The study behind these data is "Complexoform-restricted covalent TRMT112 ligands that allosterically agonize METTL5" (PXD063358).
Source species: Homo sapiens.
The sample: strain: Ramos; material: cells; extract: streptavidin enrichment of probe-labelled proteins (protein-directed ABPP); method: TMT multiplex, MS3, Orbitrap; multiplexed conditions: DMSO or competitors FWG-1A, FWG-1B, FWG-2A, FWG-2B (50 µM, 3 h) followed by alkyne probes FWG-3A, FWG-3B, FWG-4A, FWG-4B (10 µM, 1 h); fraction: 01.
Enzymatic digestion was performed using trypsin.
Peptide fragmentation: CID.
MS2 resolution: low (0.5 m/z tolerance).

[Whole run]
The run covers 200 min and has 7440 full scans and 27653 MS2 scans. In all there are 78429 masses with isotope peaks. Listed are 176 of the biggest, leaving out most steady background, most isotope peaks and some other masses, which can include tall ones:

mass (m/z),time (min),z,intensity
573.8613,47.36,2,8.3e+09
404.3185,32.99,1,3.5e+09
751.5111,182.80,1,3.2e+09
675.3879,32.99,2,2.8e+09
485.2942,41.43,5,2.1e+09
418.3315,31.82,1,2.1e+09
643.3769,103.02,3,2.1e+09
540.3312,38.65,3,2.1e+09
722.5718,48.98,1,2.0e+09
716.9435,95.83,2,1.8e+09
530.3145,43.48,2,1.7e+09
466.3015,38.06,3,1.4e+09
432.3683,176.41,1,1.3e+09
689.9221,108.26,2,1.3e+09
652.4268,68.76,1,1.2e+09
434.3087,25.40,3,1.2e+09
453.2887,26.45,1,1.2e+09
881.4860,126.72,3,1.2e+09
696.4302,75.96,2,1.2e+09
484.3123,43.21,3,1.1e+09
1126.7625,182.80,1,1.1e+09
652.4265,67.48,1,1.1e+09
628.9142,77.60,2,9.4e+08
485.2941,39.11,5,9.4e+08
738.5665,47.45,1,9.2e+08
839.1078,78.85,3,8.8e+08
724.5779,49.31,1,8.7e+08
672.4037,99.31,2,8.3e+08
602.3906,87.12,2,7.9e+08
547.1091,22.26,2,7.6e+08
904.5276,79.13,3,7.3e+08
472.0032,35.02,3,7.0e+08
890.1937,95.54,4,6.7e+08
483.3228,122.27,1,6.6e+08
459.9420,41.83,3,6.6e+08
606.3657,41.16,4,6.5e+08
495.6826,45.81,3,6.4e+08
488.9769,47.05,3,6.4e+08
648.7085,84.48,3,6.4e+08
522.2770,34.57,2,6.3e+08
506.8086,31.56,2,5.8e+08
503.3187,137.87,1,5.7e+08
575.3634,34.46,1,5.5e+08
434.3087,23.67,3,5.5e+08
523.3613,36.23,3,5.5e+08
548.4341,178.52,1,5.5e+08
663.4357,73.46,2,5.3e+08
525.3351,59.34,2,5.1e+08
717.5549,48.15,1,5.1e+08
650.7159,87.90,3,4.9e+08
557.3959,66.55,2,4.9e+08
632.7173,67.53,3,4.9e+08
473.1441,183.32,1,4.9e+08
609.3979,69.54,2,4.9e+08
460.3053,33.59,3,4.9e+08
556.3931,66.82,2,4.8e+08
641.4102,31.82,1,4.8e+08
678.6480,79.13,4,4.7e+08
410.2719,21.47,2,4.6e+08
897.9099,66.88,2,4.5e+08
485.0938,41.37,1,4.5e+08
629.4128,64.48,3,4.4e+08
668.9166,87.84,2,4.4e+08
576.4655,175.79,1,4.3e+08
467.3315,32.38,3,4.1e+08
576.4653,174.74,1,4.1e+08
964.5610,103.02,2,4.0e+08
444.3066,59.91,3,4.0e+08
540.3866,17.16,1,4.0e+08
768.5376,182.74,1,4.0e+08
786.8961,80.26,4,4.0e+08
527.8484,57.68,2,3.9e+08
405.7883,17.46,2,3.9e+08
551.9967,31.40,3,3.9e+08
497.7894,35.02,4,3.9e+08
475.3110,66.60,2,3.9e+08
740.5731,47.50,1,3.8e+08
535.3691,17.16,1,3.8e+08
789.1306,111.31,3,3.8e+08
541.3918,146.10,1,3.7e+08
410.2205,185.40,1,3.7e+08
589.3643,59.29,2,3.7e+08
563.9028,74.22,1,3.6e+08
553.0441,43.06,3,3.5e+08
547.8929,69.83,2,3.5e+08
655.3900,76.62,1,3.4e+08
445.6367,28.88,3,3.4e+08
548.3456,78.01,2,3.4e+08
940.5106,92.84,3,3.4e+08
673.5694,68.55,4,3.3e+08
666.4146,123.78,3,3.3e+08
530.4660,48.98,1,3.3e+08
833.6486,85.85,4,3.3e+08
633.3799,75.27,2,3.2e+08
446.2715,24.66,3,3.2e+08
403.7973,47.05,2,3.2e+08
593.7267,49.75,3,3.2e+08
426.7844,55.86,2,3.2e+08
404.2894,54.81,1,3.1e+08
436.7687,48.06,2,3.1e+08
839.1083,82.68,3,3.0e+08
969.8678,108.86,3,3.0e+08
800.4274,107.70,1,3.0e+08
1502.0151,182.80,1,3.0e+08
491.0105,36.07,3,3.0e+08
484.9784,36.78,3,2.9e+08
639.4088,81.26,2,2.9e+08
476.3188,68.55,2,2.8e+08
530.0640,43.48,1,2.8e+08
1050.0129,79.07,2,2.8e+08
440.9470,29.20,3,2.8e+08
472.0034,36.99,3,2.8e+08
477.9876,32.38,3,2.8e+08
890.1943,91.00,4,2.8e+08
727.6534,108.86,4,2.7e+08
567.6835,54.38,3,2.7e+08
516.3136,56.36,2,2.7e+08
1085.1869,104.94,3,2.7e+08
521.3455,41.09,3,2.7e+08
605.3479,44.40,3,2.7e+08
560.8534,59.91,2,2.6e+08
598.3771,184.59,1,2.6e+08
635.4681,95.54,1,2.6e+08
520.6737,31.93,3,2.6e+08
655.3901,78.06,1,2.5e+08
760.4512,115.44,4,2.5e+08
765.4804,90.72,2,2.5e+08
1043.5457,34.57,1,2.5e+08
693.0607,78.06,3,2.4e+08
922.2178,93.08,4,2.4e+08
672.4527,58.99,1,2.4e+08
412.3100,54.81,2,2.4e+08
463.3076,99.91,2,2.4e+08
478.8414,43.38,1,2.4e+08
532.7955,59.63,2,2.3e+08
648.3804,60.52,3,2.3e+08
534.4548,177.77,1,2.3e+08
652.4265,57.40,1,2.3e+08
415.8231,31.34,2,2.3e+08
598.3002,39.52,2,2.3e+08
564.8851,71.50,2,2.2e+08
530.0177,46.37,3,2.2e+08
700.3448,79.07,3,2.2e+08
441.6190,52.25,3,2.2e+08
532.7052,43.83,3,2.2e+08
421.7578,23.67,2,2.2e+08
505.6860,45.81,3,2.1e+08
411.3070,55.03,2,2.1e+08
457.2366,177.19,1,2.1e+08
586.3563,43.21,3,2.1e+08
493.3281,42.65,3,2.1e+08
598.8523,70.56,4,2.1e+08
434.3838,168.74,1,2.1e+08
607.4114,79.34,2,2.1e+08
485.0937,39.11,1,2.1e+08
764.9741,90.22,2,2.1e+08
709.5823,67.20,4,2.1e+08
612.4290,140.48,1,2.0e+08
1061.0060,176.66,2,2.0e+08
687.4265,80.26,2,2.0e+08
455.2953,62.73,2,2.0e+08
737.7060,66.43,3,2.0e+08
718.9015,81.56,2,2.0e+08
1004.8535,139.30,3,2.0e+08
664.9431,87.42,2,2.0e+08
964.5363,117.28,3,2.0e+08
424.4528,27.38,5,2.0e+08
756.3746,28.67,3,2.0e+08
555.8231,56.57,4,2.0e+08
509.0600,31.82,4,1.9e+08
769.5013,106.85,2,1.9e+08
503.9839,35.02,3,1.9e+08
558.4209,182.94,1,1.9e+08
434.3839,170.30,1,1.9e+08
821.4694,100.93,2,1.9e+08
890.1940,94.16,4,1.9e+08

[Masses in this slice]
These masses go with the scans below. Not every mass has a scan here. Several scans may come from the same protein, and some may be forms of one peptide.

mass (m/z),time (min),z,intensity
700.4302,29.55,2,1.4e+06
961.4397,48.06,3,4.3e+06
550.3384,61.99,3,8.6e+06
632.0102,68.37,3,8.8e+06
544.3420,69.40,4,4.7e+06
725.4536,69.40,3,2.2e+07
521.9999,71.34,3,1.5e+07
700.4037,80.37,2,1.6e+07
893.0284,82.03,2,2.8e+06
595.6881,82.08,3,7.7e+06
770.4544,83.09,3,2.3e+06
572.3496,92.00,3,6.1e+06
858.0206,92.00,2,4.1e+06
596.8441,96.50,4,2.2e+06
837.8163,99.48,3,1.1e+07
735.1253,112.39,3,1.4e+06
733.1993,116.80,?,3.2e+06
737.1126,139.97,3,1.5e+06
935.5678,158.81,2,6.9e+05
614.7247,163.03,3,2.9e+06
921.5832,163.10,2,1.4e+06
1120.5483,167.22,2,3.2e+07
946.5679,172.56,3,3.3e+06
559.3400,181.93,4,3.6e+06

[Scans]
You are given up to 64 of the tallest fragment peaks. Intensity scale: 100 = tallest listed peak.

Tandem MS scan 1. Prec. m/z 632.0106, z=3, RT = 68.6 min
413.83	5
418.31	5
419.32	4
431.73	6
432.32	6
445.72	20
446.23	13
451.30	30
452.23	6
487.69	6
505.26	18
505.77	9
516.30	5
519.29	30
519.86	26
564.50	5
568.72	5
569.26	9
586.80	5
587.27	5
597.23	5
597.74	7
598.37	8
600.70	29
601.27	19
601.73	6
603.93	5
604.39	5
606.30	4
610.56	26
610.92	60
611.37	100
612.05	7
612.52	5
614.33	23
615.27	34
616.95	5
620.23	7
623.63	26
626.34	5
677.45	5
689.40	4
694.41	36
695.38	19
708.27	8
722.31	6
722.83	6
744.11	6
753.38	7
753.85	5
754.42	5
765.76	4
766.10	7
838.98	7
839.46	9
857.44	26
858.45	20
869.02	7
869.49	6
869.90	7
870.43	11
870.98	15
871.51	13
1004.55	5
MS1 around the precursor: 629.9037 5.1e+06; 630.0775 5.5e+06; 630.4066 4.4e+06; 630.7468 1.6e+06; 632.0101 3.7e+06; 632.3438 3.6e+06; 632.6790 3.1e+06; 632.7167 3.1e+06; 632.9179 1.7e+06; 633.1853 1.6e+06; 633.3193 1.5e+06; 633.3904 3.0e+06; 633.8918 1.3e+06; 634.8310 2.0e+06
Ranked matches:
  (tmtpro)-LTSM(ox)HFYGWK(tmtpro), confident, 99%
Identified fragments: 418.31: b1, 445.72: b5 2+, 451.30: y1, 452.23: y1 M+1, 519.29: b2 or b6 2+, 600.70: b7 2+, 606.30: b3, 694.41: y3, 695.38: y3 M+1, 753.38: b4, 839.46: y4-H2O, 857.44: y4, 1004.55: y5

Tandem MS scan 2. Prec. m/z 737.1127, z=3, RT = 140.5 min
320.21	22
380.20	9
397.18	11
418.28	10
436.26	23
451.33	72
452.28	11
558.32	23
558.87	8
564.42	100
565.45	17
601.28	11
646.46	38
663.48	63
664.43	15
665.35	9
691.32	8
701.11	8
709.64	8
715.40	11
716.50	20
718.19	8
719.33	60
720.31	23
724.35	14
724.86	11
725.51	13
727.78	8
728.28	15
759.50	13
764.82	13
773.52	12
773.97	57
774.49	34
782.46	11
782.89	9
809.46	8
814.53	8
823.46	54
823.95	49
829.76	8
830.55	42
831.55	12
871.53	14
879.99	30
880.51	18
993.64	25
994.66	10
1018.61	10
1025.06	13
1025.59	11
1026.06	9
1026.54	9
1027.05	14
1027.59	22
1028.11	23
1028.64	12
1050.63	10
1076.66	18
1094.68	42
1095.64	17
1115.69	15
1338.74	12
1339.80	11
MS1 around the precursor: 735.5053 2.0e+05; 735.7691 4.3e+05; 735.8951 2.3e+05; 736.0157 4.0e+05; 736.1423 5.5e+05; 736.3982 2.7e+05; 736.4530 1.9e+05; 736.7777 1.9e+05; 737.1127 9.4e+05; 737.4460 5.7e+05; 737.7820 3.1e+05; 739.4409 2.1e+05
Ranked matches:
  (tmtpro)-LIDLAYTPFHAVLK(tmtpro), confident, 99%
Identified fragments: 418.28: b1, 436.26: y5 2+, 451.33: y1, 452.28: y1 M+1, 558.32: y7 2+, 564.42: y2, 565.45: y2 M+1, 646.46: b3, 663.48: y3, 664.43: y3 M+1, 716.50: y4-H2O, 759.50: b4, 773.97: b11 2+, 782.46: y11 2+, 814.53: b12-H2O 2+, 823.46: b12 2+, 830.55: b5, 831.55: b5 M+1, 871.53: y5, 879.99: b13 2+, 993.64: b6, 994.66: b6 M+1, 1018.61: y6, 1076.66: b7-H2O, 1094.68: b7, 1095.64: b7 M+1, 1115.69: y7, 1338.74: b9, 1339.80: b9 M+1

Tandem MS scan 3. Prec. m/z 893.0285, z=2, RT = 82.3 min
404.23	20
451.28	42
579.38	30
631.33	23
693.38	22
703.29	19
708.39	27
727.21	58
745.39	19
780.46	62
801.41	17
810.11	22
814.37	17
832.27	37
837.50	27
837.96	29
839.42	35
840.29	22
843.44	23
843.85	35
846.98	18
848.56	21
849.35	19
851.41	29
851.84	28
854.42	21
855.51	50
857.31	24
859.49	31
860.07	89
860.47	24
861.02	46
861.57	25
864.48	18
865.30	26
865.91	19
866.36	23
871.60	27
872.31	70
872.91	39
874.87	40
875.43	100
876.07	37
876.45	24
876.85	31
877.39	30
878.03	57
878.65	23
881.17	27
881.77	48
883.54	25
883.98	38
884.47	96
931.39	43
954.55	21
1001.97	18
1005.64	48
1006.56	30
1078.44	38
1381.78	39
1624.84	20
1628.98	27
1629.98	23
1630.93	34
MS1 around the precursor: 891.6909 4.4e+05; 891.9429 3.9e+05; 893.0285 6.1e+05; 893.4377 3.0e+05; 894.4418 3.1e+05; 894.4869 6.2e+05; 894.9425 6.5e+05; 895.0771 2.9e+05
Ranked matches:
  (tmtpro)-VLNNFISNQK(tmtpro), confident, 99%
Identified fragments: 404.23: b1, 451.28: y1, 579.38: y2, 631.33: b3, 693.38: y3, 745.39: b4, 780.46: y4, 883.98: p-H2O 2+, 1005.64: b6, 1006.56: b6 M+1, 1381.78: y9

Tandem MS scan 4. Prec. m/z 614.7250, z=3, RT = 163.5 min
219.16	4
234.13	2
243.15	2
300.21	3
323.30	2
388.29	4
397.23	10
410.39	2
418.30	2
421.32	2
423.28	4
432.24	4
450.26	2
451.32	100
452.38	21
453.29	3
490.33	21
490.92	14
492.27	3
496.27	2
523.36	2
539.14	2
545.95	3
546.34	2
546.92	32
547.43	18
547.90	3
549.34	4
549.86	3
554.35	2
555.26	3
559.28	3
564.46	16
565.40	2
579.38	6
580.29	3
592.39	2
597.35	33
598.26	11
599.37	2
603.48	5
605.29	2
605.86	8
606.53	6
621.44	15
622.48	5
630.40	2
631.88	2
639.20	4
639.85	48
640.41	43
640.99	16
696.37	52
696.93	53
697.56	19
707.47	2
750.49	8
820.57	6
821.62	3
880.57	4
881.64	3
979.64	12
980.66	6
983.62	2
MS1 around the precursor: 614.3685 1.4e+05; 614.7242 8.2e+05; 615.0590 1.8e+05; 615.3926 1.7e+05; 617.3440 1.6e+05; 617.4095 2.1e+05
Ranked matches:
  (tmtpro)-LVLSYVLEGLK(tmtpro), confident, 99%
Identified fragments: 418.30: b1, 451.32: y1, 452.38: y1 M+1, 490.33: b6 2+, 546.92: b7 2+, 564.46: y2, 565.40: y2 M+1, 621.44: y3, 622.48: y3 M+1, 630.40: b3, 639.85: b9 2+, 696.37: b10 2+, 750.49: y4, 880.57: b5, 979.64: b6, 980.66: b6 M+1

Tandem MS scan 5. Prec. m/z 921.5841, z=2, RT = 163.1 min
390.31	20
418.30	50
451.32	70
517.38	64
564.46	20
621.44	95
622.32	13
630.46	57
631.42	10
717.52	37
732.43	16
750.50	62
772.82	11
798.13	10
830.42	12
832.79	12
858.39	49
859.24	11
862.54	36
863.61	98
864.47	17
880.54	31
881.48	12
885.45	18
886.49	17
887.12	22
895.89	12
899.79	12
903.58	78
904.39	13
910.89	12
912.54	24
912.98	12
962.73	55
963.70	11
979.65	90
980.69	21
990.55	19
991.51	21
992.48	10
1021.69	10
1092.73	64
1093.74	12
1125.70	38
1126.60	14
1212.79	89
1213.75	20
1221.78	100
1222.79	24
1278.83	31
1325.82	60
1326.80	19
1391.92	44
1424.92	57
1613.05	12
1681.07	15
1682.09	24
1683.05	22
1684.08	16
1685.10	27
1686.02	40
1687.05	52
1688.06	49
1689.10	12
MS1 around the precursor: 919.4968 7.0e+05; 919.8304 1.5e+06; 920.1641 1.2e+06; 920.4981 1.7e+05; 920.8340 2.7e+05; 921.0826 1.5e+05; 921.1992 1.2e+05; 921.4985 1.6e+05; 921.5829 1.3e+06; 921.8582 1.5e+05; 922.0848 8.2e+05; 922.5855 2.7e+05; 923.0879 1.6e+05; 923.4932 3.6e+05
The same neutral mass as scan 4, at another charge and at about the same time. The peaks in common include scan 4's b1, b3, b5, b6, y1, y2, y3 and y4.
Ranked matches:
  (tmtpro)-LVLSYVLEGLK(tmtpro), confident, 99%
Identified fragments: 390.31: a1, 418.30: b1, 451.32: y1, 517.38: b2, 564.46: y2, 621.44: y3, 622.32: y3 M+1, 630.46: b3, 631.42: b3 M+1, 717.52: b4, 732.43: y4-H2O, 750.50: y4, 862.54: b5-H2O, 863.61: y5, 864.47: y5 M+1, 880.54: b5, 881.48: b5 M+1, 912.54: p-H2O 2+, 962.73: y6, 963.70: y6 M+1, 979.65: b6, 980.69: b6 M+1, 1092.73: b7, 1093.74: b7 M+1, 1125.70: y7, 1126.60: y7 M+1, 1212.79: y8, 1213.75: y8 M+1, 1221.78: b8, 1222.79: b8 M+1, 1278.83: b9, 1325.82: y9, 1326.80: y9 M+1, 1391.92: b10, 1424.92: y10

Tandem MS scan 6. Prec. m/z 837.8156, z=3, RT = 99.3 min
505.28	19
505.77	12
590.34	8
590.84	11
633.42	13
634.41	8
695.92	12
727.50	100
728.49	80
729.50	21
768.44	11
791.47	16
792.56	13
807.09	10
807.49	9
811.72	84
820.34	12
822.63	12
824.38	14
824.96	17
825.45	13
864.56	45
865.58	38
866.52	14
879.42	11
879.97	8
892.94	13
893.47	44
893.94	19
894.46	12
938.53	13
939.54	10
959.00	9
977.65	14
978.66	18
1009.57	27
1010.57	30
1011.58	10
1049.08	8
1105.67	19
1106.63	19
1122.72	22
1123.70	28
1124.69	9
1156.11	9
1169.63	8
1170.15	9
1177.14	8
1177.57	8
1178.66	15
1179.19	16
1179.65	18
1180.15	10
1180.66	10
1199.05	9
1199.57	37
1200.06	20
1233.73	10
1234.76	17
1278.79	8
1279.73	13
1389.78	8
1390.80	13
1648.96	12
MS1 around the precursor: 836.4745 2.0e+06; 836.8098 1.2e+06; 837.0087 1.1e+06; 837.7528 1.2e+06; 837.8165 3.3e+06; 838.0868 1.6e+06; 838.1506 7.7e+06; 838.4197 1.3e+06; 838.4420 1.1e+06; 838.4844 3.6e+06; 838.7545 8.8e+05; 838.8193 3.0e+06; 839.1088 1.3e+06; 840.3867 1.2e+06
Ranked matches:
  (tmtpro)-SLQTGFAIGVQQLHPTLIQR, confident, 99%
Identified fragments: 505.28: b2, 633.42: b3, 727.50: y6, 791.47: b5, 824.96: b13 2+, 864.56: y7, 893.47: b14 2+, 938.53: b6, 977.65: y8, 1009.57: b7, 1049.08: b17 2+, 1105.67: y9, 1122.72: b8, 1179.65: b9, 1233.73: y10, 1278.79: b10, 1389.78: y12

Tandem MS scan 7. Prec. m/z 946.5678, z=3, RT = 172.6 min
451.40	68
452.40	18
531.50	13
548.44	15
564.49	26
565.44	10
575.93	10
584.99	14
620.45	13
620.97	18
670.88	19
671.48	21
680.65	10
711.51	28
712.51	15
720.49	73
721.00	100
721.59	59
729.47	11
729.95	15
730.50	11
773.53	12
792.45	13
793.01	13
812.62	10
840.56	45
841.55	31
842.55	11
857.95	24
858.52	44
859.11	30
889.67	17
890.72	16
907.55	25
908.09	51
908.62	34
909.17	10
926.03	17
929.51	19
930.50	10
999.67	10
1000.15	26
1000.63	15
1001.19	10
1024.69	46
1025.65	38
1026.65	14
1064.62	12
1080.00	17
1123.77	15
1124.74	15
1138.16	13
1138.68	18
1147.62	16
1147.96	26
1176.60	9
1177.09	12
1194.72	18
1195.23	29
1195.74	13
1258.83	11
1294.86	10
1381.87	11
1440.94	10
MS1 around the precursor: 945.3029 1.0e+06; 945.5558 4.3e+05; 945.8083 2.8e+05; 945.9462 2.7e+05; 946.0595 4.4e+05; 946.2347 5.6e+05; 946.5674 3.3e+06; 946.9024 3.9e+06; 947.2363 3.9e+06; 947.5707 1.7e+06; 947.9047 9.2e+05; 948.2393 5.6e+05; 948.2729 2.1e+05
Ranked matches:
  (tmtpro)-IIPAIATTTATVSGLVALEM(ox)IK(tmtpro), fairly confident, 90%
Identified fragments: 451.40: y1, 452.40: y1 M+1, 531.50: b2, 564.49: y2, 565.44: y2 M+1, 711.51: y3, 712.51: y3 M+1, 720.49: b12-H2O 2+, 729.47: b12 2+, 812.62: b5, 840.56: y4, 841.55: y4 M+1, 907.55: b16 2+, 999.67: b18 2+, 1024.69: y6, 1025.65: y6 M+1, 1123.77: y7

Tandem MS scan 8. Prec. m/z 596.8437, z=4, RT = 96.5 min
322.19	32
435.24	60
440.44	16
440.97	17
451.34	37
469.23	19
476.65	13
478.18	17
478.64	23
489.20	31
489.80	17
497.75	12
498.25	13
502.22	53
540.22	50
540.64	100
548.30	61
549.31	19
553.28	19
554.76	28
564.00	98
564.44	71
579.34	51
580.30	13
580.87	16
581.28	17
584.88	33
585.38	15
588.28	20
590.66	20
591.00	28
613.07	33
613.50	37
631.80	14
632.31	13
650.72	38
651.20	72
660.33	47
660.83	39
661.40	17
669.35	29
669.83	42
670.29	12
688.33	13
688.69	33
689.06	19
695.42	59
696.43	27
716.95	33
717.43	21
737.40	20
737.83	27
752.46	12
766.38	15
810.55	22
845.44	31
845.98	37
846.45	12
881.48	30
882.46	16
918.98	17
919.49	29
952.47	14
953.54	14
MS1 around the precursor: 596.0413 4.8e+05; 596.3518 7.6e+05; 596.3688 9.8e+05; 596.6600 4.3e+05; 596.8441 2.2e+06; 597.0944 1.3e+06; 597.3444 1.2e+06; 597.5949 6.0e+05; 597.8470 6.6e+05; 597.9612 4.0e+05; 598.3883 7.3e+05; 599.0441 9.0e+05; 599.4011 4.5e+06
Ranked matches:
  (tmtpro)-HRPIGIGVQGLADAFILM(ox)R, confident, 99%
Identified fragments: 322.19: y2, 435.24: y3, 489.80: b6 2+, 502.22: b12 3+, 540.64: b13 3+, 548.30: y4, 549.31: y4 M+1, 660.33: b10 2+, 688.69: b17 3+, 695.42: y5 or b3, 716.95: b11 2+, 752.46: b12 2+, 766.38: y6, 845.44: y16 2+ or b14 2+, 881.48: y7, 882.46: y7 M+1, 919.49: b15 2+, 952.47: y8

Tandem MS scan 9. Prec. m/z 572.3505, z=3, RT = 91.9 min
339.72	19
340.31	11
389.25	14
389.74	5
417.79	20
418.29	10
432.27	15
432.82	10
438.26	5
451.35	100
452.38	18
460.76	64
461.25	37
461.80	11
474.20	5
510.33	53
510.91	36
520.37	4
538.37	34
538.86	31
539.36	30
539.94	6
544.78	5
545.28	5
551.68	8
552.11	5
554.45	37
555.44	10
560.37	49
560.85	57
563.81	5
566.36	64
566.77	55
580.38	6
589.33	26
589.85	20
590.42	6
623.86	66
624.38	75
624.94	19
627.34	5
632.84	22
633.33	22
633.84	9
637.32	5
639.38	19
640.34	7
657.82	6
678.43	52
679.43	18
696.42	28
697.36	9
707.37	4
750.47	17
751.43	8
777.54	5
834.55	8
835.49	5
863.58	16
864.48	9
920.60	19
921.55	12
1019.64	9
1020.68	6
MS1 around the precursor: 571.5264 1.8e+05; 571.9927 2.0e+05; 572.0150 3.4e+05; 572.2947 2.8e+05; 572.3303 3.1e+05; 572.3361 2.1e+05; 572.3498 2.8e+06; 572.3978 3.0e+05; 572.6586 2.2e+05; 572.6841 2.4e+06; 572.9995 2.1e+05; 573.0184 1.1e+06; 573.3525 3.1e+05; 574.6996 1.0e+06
Ranked matches:
  (tmtpro)-NFALLGVGTSK(tmtpro), confident, 99%
Identified fragments: 389.25: y5-H2O 2+, 417.79: y6-H2O 2+, 432.27: b5 2+, 451.35: y1, 452.38: y1 M+1, 460.76: b6 2+, 510.33: b7 2+, 520.37: y2-H2O, 538.37: y2 or a2, 538.86: b8 2+, 566.36: b2, 566.77: p-H2O 3+, 580.38: b9-H2O 2+, 589.33: b9 2+, 623.86: b10-H2O 2+, 632.84: b10 2+, 637.32: b3, 639.38: y3, 640.34: y3 M+1, 696.42: y4, 697.36: y4 M+1, 750.47: b4, 751.43: b4 M+1, 777.54: y5-H2O, 834.55: y6-H2O, 863.58: b5, 864.48: b5 M+1, 920.60: b6, 921.55: b6 M+1, 1019.64: b7, 1020.68: b7 M+1

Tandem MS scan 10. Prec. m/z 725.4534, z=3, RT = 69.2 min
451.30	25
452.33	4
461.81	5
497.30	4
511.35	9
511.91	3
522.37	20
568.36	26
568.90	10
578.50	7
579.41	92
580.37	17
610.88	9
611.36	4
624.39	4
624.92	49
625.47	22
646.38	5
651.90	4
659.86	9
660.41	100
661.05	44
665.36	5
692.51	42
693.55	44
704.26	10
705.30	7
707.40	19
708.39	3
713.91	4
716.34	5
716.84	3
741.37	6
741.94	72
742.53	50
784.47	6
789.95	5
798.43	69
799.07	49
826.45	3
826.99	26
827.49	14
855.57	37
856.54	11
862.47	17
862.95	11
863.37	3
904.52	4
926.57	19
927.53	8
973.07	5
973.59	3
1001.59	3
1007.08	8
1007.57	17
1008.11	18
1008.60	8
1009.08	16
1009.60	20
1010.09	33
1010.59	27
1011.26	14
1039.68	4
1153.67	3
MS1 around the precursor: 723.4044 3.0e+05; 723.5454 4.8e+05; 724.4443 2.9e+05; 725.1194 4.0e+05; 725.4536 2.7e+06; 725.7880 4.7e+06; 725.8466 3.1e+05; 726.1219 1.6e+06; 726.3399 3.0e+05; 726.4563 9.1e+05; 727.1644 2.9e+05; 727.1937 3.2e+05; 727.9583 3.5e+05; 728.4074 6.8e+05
Ranked matches:
  (tmtpro)-K(tmtpro)ANVNLAYLGAK(tmtpro), confident, 99%
Identified fragments: 451.30: y1, 452.33: y1 M+1, 461.81: b3 2+, 522.37: y2, 579.41: y3, 580.37: y3 M+1, 624.92: b6 2+, 660.41: b7 2+, 692.51: y4, 741.94: b8 2+, 798.43: b9 2+, 826.99: b10 2+, 855.57: y5, 856.54: y5 M+1, 862.47: b11 2+, 904.52: b3-H2O, 926.57: y6, 927.53: y6 M+1, 1039.68: y7, 1153.67: y8

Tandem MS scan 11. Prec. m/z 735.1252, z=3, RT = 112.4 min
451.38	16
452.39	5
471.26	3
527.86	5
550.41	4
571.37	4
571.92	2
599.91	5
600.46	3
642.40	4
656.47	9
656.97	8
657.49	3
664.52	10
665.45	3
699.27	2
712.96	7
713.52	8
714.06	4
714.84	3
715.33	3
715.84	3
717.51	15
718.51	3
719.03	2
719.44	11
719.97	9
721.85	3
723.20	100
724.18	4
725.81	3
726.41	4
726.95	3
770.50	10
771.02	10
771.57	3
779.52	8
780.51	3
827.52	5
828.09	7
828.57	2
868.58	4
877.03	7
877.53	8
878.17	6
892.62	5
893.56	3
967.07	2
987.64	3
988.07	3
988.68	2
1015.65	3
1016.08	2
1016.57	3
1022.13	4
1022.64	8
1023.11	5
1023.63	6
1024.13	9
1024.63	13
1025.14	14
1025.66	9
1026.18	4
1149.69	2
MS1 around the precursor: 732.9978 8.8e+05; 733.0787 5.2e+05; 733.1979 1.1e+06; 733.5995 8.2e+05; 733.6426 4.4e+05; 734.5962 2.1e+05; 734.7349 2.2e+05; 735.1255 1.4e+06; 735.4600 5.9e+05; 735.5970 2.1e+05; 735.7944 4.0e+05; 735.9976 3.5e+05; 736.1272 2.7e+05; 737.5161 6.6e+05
Ranked matches:
  (tmtpro)-K(tmtpro)GFLSGLLDNVK(tmtpro), confident, 99%
Identified fragments: 451.38: y1, 452.39: y1 M+1, 550.41: y2, 656.47: b7 2+, 664.52: y3, 665.45: y3 M+1, 770.50: b9 2+, 779.52: y4, 780.51: y4 M+1, 892.62: y5, 893.56: y5 M+1, 1149.69: y8

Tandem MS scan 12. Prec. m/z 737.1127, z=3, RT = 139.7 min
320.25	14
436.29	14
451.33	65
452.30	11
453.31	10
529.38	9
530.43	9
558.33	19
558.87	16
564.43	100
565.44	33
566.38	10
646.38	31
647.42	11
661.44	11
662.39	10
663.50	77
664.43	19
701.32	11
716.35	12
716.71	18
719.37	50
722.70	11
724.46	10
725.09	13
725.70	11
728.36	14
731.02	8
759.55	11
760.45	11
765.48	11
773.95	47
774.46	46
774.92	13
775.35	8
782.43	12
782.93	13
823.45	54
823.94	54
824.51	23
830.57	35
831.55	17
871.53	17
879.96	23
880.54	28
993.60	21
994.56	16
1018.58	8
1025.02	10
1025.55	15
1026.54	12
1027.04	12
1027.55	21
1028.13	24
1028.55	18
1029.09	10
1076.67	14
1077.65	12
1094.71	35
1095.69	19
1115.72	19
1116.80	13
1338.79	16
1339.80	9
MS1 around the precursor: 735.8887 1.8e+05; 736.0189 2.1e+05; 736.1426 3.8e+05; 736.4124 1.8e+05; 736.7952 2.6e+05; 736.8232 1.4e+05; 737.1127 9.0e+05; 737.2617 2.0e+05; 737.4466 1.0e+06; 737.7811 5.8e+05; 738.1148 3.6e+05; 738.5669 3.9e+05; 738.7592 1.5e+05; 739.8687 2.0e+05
The same precursor as scan 2. Shared peaks include scan 2's y2, y3, y5, y5 2+, y6, y7, y7 2+ and y11 2+.
Ranked matches:
  (tmtpro)-LIDLAYTPFHAVLK(tmtpro), confident, 99%
Identified fragments: 436.29: y5 2+, 451.33: y1, 452.30: y1 M+1, 558.33: y7 2+, 564.43: y2, 565.44: y2 M+1, 646.38: b3, 647.42: b3 M+1, 663.50: y3, 664.43: y3 M+1, 759.55: b4, 773.95: b11 2+, 782.43: y11 2+, 823.94: b12 2+, 830.57: b5, 831.55: b5 M+1, 871.53: y5, 879.96: b13 2+, 993.60: b6, 994.56: b6 M+1, 1018.58: y6, 1076.67: b7-H2O, 1094.71: b7, 1095.69: b7 M+1, 1115.72: y7, 1116.80: y7 M+1, 1338.79: b9, 1339.80: b9 M+1

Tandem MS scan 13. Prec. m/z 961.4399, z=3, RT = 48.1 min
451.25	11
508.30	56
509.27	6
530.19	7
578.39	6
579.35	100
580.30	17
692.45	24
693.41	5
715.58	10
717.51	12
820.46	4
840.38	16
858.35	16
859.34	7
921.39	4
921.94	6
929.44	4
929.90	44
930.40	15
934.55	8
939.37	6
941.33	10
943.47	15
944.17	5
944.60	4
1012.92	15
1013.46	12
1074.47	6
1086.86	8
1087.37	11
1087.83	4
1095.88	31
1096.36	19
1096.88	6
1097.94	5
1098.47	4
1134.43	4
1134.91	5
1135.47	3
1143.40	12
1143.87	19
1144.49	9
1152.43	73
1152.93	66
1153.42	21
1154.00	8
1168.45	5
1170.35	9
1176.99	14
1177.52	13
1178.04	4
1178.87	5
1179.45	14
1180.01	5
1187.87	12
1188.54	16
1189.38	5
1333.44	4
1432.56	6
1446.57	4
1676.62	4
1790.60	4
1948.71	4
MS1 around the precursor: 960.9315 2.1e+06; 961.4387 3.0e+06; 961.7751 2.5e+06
Ranked matches:
  EGDEVGTGITDDNEDENSANQIAGK(tmtpro), confident, 99%
Identified fragments: 451.25: y1, 508.30: y2, 509.27: y2 M+1, 530.19: b5, 579.35: y3, 580.30: y3 M+1, 692.45: y4, 693.41: y4 M+1, 820.46: y5, 840.38: b9-H2O, 858.35: b9, 859.34: b9 M+1, 930.40: b18-H2O 2+, 934.55: y6, 939.37: b18 2+, 941.33: b10-H2O, 1012.92: y16 2+, 1074.47: b11, 1086.86: b21-H2O 2+, 1095.88: b21 2+, 1098.47: y18 2+, 1143.40: b22-H2O 2+, 1152.43: b22 2+, 1176.99: y20 2+, 1178.87: b23-H2O 2+, 1187.87: b23 2+, 1432.56: b14, 1676.62: b16, 1790.60: b17, 1948.71: b19

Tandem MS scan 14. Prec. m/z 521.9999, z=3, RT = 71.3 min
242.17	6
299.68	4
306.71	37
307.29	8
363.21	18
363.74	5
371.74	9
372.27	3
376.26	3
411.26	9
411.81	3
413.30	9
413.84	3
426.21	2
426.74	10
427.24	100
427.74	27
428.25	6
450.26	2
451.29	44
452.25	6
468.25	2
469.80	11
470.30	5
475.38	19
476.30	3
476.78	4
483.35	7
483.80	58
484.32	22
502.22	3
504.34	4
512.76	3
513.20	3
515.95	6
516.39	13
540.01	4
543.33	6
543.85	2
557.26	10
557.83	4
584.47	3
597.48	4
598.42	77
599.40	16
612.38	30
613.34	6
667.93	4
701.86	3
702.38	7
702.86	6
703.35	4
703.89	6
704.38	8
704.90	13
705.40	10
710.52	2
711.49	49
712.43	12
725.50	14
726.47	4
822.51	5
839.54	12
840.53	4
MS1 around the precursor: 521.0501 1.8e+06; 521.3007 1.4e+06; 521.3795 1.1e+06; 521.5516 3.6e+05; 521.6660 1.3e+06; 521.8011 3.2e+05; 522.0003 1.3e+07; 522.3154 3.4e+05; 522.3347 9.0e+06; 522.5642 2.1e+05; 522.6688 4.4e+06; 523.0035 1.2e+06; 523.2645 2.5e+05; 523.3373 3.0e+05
Ranked matches:
  (tmtpro)-AVHLQLFK(tmtpro), confident, 99%
Identified fragments: 306.71: b3 2+, 363.21: b4 2+, 376.26: b1, 427.24: b5 2+, 451.29: y1, 452.25: y1 M+1, 475.38: b2, 476.30: b2 M+1, 476.78: y5 2+, 483.80: b6 2+, 516.39: p-H2O 3+, 557.26: b7 2+, 584.47: a3, 598.42: y2, 599.40: y2 M+1, 612.38: b3, 613.34: b3 M+1, 711.49: y3, 712.43: y3 M+1, 725.50: b4, 726.47: b4 M+1, 839.54: y4, 840.53: y4 M+1

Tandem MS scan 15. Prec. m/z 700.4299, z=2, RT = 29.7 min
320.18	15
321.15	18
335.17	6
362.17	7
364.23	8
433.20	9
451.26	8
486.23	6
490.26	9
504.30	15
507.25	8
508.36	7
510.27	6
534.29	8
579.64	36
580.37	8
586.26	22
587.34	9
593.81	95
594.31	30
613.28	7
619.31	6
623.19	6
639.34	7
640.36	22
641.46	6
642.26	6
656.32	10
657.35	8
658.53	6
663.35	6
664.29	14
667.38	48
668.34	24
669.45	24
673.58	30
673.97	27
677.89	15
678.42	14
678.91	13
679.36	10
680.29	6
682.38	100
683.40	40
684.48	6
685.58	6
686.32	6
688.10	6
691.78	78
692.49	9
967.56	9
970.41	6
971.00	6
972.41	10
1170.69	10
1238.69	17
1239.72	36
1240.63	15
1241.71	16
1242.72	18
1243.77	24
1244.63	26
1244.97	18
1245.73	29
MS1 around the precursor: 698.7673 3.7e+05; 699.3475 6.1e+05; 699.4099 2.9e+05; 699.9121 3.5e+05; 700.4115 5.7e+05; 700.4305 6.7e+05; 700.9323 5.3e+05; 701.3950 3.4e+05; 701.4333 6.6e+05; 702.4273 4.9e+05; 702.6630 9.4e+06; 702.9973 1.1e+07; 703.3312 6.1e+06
Ranked matches: unknown

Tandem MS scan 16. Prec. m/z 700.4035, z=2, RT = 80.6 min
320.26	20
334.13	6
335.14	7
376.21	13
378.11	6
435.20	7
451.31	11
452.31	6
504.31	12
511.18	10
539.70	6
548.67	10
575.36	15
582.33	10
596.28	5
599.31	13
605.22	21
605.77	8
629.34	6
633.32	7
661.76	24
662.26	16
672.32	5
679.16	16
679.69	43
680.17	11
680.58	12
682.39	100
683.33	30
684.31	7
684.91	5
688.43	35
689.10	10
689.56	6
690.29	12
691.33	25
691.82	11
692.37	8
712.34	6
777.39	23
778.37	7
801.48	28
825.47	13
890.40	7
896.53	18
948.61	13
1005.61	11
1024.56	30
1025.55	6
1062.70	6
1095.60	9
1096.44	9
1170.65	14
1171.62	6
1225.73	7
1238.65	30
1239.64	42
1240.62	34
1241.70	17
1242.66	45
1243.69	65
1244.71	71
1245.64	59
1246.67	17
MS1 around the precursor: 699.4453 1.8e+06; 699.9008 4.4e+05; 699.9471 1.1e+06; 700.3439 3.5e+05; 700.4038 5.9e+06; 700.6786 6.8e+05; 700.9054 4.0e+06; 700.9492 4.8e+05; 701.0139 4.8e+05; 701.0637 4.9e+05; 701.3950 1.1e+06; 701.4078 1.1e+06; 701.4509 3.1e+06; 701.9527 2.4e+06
Ranked matches:
  (tmtpro)-AQALLFGGYR, confident, 99%
Identified fragments: 320.26: y2-H2O, 376.21: b1, 378.11: y3-NH3, 435.20: y4-NH3, 504.31: b2, 575.36: b3, 599.31: y5, 688.43: b4, 691.33: p-H2O 2+, 712.34: y6, 801.48: b5, 825.47: y7, 896.53: y8, 948.61: b6, 1005.61: b7, 1024.56: y9, 1025.55: y9 M+1, 1062.70: b8, 1225.73: b9

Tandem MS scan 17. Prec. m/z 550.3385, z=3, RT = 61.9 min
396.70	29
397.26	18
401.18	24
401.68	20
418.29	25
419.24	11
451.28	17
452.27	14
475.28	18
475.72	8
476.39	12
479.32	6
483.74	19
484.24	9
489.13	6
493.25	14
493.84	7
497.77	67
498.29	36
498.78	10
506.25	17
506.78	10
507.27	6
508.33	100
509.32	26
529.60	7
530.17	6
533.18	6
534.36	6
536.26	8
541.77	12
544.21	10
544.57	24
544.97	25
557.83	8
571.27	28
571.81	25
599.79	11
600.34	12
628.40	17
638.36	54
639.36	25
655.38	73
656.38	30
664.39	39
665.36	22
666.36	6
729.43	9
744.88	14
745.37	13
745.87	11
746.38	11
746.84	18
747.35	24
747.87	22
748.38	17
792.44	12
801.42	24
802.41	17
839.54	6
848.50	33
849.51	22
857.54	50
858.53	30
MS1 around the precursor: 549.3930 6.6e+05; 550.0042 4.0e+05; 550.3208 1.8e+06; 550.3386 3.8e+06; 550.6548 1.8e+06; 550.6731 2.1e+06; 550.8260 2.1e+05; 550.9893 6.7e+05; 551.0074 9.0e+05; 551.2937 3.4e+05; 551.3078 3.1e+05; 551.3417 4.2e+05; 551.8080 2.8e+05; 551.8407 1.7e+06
Ranked matches:
  (tmtpro)-LPITQHFGK(tmtpro), confident, 99%
Identified fragments: 396.70: y4 2+, 418.29: b1, 451.28: y1, 497.77: b6 2+, 508.33: y2, 509.32: y2 M+1, 544.57: p-H2O 3+, 571.27: b7 2+, 599.79: b8 2+, 628.40: b3, 655.38: y3, 656.38: y3 M+1, 729.43: b4, 792.44: y4, 839.54: b5-H2O, 857.54: b5, 858.53: b5 M+1

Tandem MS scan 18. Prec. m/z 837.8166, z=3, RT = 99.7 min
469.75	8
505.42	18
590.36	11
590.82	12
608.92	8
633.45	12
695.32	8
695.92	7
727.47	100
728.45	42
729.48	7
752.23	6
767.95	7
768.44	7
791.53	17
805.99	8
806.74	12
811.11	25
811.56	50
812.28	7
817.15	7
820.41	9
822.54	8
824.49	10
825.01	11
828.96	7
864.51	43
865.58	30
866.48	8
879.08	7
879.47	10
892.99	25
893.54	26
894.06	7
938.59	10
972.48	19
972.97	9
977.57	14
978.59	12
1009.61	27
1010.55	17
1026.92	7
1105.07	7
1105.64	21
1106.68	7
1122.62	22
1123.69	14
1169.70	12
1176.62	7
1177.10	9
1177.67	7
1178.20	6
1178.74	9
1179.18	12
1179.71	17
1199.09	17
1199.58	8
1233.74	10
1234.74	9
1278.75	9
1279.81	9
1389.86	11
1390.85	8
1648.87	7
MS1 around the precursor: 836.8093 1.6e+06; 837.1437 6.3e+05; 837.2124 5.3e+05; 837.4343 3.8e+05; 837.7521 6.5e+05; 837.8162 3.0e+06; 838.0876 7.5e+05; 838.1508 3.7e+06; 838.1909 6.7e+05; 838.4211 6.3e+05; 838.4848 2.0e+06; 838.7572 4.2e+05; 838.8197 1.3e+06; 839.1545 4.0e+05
Same precursor as scan 6 and at about the same time. The peaks in common include that scan's b13 2+, b14 2+, y6, y7, y8, y9, y10 and y12.
Ranked matches:
  (tmtpro)-SLQTGFAIGVQQLHPTLIQR, confident, 99%
Identified fragments: 505.42: b2, 590.36: b9 2+, 633.45: b3, 727.47: y6, 728.45: y6 M+1, 752.23: y13 2+, 767.95: b12 2+, 791.53: b5, 824.49: b13 2+, 864.51: y7, 865.58: y7 M+1, 892.99: b14 2+, 938.59: b6, 977.57: y8, 1009.61: b7, 1010.55: b7 M+1, 1105.07: b18 2+, 1105.64: y9, 1106.68: y9 M+1, 1122.62: b8, 1123.69: b8 M+1, 1179.71: b9, 1233.74: y10, 1234.74: y10 M+1, 1278.75: b10, 1279.81: b10 M+1, 1389.86: y12, 1390.85: y12 M+1

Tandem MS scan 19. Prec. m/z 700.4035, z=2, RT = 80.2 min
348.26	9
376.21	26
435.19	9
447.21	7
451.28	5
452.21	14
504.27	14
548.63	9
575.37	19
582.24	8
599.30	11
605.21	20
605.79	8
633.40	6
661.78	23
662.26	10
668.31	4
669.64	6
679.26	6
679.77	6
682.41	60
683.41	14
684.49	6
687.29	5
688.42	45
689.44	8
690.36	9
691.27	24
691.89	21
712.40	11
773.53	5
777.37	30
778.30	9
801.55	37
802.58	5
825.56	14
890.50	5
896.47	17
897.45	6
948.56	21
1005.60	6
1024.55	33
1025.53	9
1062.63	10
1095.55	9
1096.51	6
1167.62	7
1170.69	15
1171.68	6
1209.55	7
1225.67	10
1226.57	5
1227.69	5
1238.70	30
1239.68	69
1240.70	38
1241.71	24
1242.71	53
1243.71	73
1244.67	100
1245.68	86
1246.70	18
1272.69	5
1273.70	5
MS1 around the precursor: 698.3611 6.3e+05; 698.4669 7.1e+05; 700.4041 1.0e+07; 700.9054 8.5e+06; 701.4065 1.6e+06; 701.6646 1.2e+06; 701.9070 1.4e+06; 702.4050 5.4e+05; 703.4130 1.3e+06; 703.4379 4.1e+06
The same precursor as scan 16 and at about the same time. Shared peaks include that scan's b7, b8, b9, y5, y6, y7, y8 and y9.
Ranked matches:
  (tmtpro)-AQALLFGGYR, confident, 99%
Identified fragments: 348.26: a1, 376.21: b1, 435.19: y4-NH3, 452.21: y4, 504.27: b2, 575.37: b3, 582.24: y5-NH3, 599.30: y5, 688.42: b4, 689.44: b4 M+1, 691.27: p-H2O 2+, 712.40: y6, 773.53: a5, 801.55: b5, 802.58: b5 M+1, 825.56: y7, 896.47: y8, 897.45: y8 M+1, 948.56: b6, 1005.60: b7, 1024.55: y9, 1025.53: y9 M+1, 1062.63: b8, 1225.67: b9, 1226.57: b9 M+1

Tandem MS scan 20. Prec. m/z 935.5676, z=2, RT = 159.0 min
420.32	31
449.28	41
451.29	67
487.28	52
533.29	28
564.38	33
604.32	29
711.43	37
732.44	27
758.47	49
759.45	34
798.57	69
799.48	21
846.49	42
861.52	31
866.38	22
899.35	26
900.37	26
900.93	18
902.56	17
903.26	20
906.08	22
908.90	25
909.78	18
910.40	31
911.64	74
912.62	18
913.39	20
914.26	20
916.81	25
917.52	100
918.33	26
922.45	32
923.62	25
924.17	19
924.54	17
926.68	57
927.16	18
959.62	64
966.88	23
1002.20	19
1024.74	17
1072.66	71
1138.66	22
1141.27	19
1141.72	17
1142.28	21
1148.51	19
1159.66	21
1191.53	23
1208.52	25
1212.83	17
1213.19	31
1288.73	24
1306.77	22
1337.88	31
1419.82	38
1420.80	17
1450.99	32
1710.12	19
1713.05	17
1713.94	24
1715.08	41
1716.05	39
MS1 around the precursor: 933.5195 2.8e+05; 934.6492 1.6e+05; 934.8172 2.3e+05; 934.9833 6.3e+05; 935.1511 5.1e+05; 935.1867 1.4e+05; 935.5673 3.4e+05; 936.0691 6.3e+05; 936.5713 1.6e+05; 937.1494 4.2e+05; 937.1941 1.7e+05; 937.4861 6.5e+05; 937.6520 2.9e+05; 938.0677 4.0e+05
Ranked matches:
  (tmtpro)-DIAQNILSFLK(tmtpro), confident, 99%
Identified fragments: 420.32: b1, 451.29: y1, 533.29: b2, 564.38: y2, 604.32: b3, 711.43: y3, 732.44: b4, 798.57: y4, 799.48: y4 M+1, 846.49: b5, 911.64: y5, 912.62: y5 M+1, 926.68: p-H2O 2+, 959.62: b6, 1024.74: y6, 1072.66: b7, 1138.66: y7, 1141.72: b8-H2O, 1159.66: b8, 1288.73: b9-H2O, 1306.77: b9, 1337.88: y9, 1419.82: b10, 1420.80: b10 M+1, 1450.99: y10

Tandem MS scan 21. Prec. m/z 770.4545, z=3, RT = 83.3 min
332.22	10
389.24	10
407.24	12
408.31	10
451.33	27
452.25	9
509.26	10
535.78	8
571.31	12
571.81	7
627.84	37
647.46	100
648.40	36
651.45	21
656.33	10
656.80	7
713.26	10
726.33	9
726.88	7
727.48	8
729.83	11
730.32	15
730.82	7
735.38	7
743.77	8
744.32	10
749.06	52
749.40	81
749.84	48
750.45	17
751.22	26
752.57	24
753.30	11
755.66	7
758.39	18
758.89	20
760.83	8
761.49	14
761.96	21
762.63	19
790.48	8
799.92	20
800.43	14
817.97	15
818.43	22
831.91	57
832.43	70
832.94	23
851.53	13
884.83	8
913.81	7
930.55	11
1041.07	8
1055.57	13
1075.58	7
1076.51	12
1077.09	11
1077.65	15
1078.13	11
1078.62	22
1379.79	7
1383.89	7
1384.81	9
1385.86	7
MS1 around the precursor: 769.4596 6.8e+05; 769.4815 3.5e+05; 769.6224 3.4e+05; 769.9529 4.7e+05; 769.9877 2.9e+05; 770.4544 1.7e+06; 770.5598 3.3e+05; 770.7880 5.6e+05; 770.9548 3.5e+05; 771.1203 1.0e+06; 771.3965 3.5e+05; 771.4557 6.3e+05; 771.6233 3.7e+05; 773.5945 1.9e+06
Ranked matches:
  (tmtpro)-K(tmtpro)FGEAIGM(ox)GFPVK(tmtpro), confident, 99%
Identified fragments: 451.33: y1, 452.25: y1 M+1, 535.78: b4 2+, 571.31: b5 2+, 627.84: b6 2+, 647.46: y3, 648.40: y3 M+1, 656.33: b7 2+, 713.26: y11 2+, 730.32: b8 2+, 749.40: b9-H2O 2+, 758.89: b9 2+, 832.43: b10 2+, 851.53: y5, 884.83: b2, 1055.57: y7

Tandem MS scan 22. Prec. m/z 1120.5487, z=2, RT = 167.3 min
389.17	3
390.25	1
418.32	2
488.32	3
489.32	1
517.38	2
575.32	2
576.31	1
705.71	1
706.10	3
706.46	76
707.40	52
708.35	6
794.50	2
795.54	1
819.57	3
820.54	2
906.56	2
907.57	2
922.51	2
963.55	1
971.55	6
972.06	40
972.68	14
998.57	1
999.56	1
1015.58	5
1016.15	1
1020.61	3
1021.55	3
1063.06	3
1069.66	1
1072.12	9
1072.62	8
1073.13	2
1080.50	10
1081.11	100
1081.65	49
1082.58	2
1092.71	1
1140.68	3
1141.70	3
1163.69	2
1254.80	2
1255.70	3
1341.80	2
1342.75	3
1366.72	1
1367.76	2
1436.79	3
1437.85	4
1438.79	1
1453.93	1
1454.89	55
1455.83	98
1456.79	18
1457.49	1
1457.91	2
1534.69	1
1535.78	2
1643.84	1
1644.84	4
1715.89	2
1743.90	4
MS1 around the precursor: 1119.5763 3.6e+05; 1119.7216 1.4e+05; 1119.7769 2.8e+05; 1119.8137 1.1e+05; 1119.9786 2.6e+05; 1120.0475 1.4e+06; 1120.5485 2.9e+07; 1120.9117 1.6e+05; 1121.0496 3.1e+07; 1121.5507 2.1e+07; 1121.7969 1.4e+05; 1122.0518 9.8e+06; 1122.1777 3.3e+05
Ranked matches: unknown

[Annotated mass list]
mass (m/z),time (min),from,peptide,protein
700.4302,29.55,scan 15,unknown,-
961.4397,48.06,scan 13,EGDEVGTGITDDNEDENSANQIAGK(tmtpro),INTS14
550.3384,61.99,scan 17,(tmtpro)-LPITQHFGK(tmtpro),DENND1C
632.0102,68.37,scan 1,(tmtpro)-LTSM(ox)HFYGWK(tmtpro),RRM1
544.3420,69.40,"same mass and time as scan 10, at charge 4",(tmtpro)-K(tmtpro)ANVNLAYLGAK(tmtpro),RBM38 (or a close relative)
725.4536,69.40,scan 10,(tmtpro)-K(tmtpro)ANVNLAYLGAK(tmtpro),RBM38 (or a close relative)
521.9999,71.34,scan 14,(tmtpro)-AVHLQLFK(tmtpro),DENND1C
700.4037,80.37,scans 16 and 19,(tmtpro)-AQALLFGGYR,DENND1C
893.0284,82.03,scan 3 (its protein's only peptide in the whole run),(tmtpro)-VLNNFISNQK(tmtpro),MKI67 (rests on one peptide)
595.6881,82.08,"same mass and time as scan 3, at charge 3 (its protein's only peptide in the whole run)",(tmtpro)-VLNNFISNQK(tmtpro),MKI67 (rests on one peptide)
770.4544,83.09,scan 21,(tmtpro)-K(tmtpro)FGEAIGM(ox)GFPVK(tmtpro),GTF2I
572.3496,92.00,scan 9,(tmtpro)-NFALLGVGTSK(tmtpro),UBA6
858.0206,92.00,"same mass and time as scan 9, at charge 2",(tmtpro)-NFALLGVGTSK(tmtpro),UBA6
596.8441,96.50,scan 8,(tmtpro)-HRPIGIGVQGLADAFILM(ox)R,RRM1
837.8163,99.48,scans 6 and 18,(tmtpro)-SLQTGFAIGVQQLHPTLIQR,RBM38
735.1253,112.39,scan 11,(tmtpro)-K(tmtpro)GFLSGLLDNVK(tmtpro),TIMM44
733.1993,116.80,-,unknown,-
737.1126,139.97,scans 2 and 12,(tmtpro)-LIDLAYTPFHAVLK(tmtpro),INTS14
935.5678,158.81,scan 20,(tmtpro)-DIAQNILSFLK(tmtpro),EDRF1
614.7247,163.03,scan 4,(tmtpro)-LVLSYVLEGLK(tmtpro),EDRF1
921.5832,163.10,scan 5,(tmtpro)-LVLSYVLEGLK(tmtpro),EDRF1
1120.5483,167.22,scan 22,unknown,-
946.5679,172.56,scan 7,(tmtpro)-IIPAIATTTATVSGLVALEM(ox)IK(tmtpro),UBA6
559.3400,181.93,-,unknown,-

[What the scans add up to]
- Scans 1 and 8: 2 peptides of Ribonucleoside-diphosphate reductase large subunit (RRM1, P23921). These scans cover residues 498-516 and 720-729 of its 792 residues.
- Scans 2, 12 and 13: 2 peptides of Integrator complex subunit 14 (INTS14, Q96SY0). These scans cover residues 204-217 and 281-305 of its 518 residues.
- Scans 4, 5 and 20: 2 peptides of Erythroid differentiation-related factor 1 (EDRF1, Q3B7T1). These scans cover residues 401-411 and 603-613 of its 1238 residues.
- Scans 6, 10 and 18: 2 peptides of RNA-binding protein 38 (RBM38, Q9H0Z9). These scans cover residues 103-114 and 117-136 of its 239 residues. 1 of the peptides could also come from a close relative.
- Scans 7 and 9: 2 peptides of Ubiquitin-like modifier-activating enzyme 6 (UBA6, A0AVT1). These scans cover residues 478-488 and 890-911 of its 1052 residues.
- Scans 14, 16, 17 and 19: 3 peptides of DENN domain-containing protein 1C (DENND1C, Q8IV53). These scans cover residues 335-344, 378-385 and 497-505 of its 801 residues.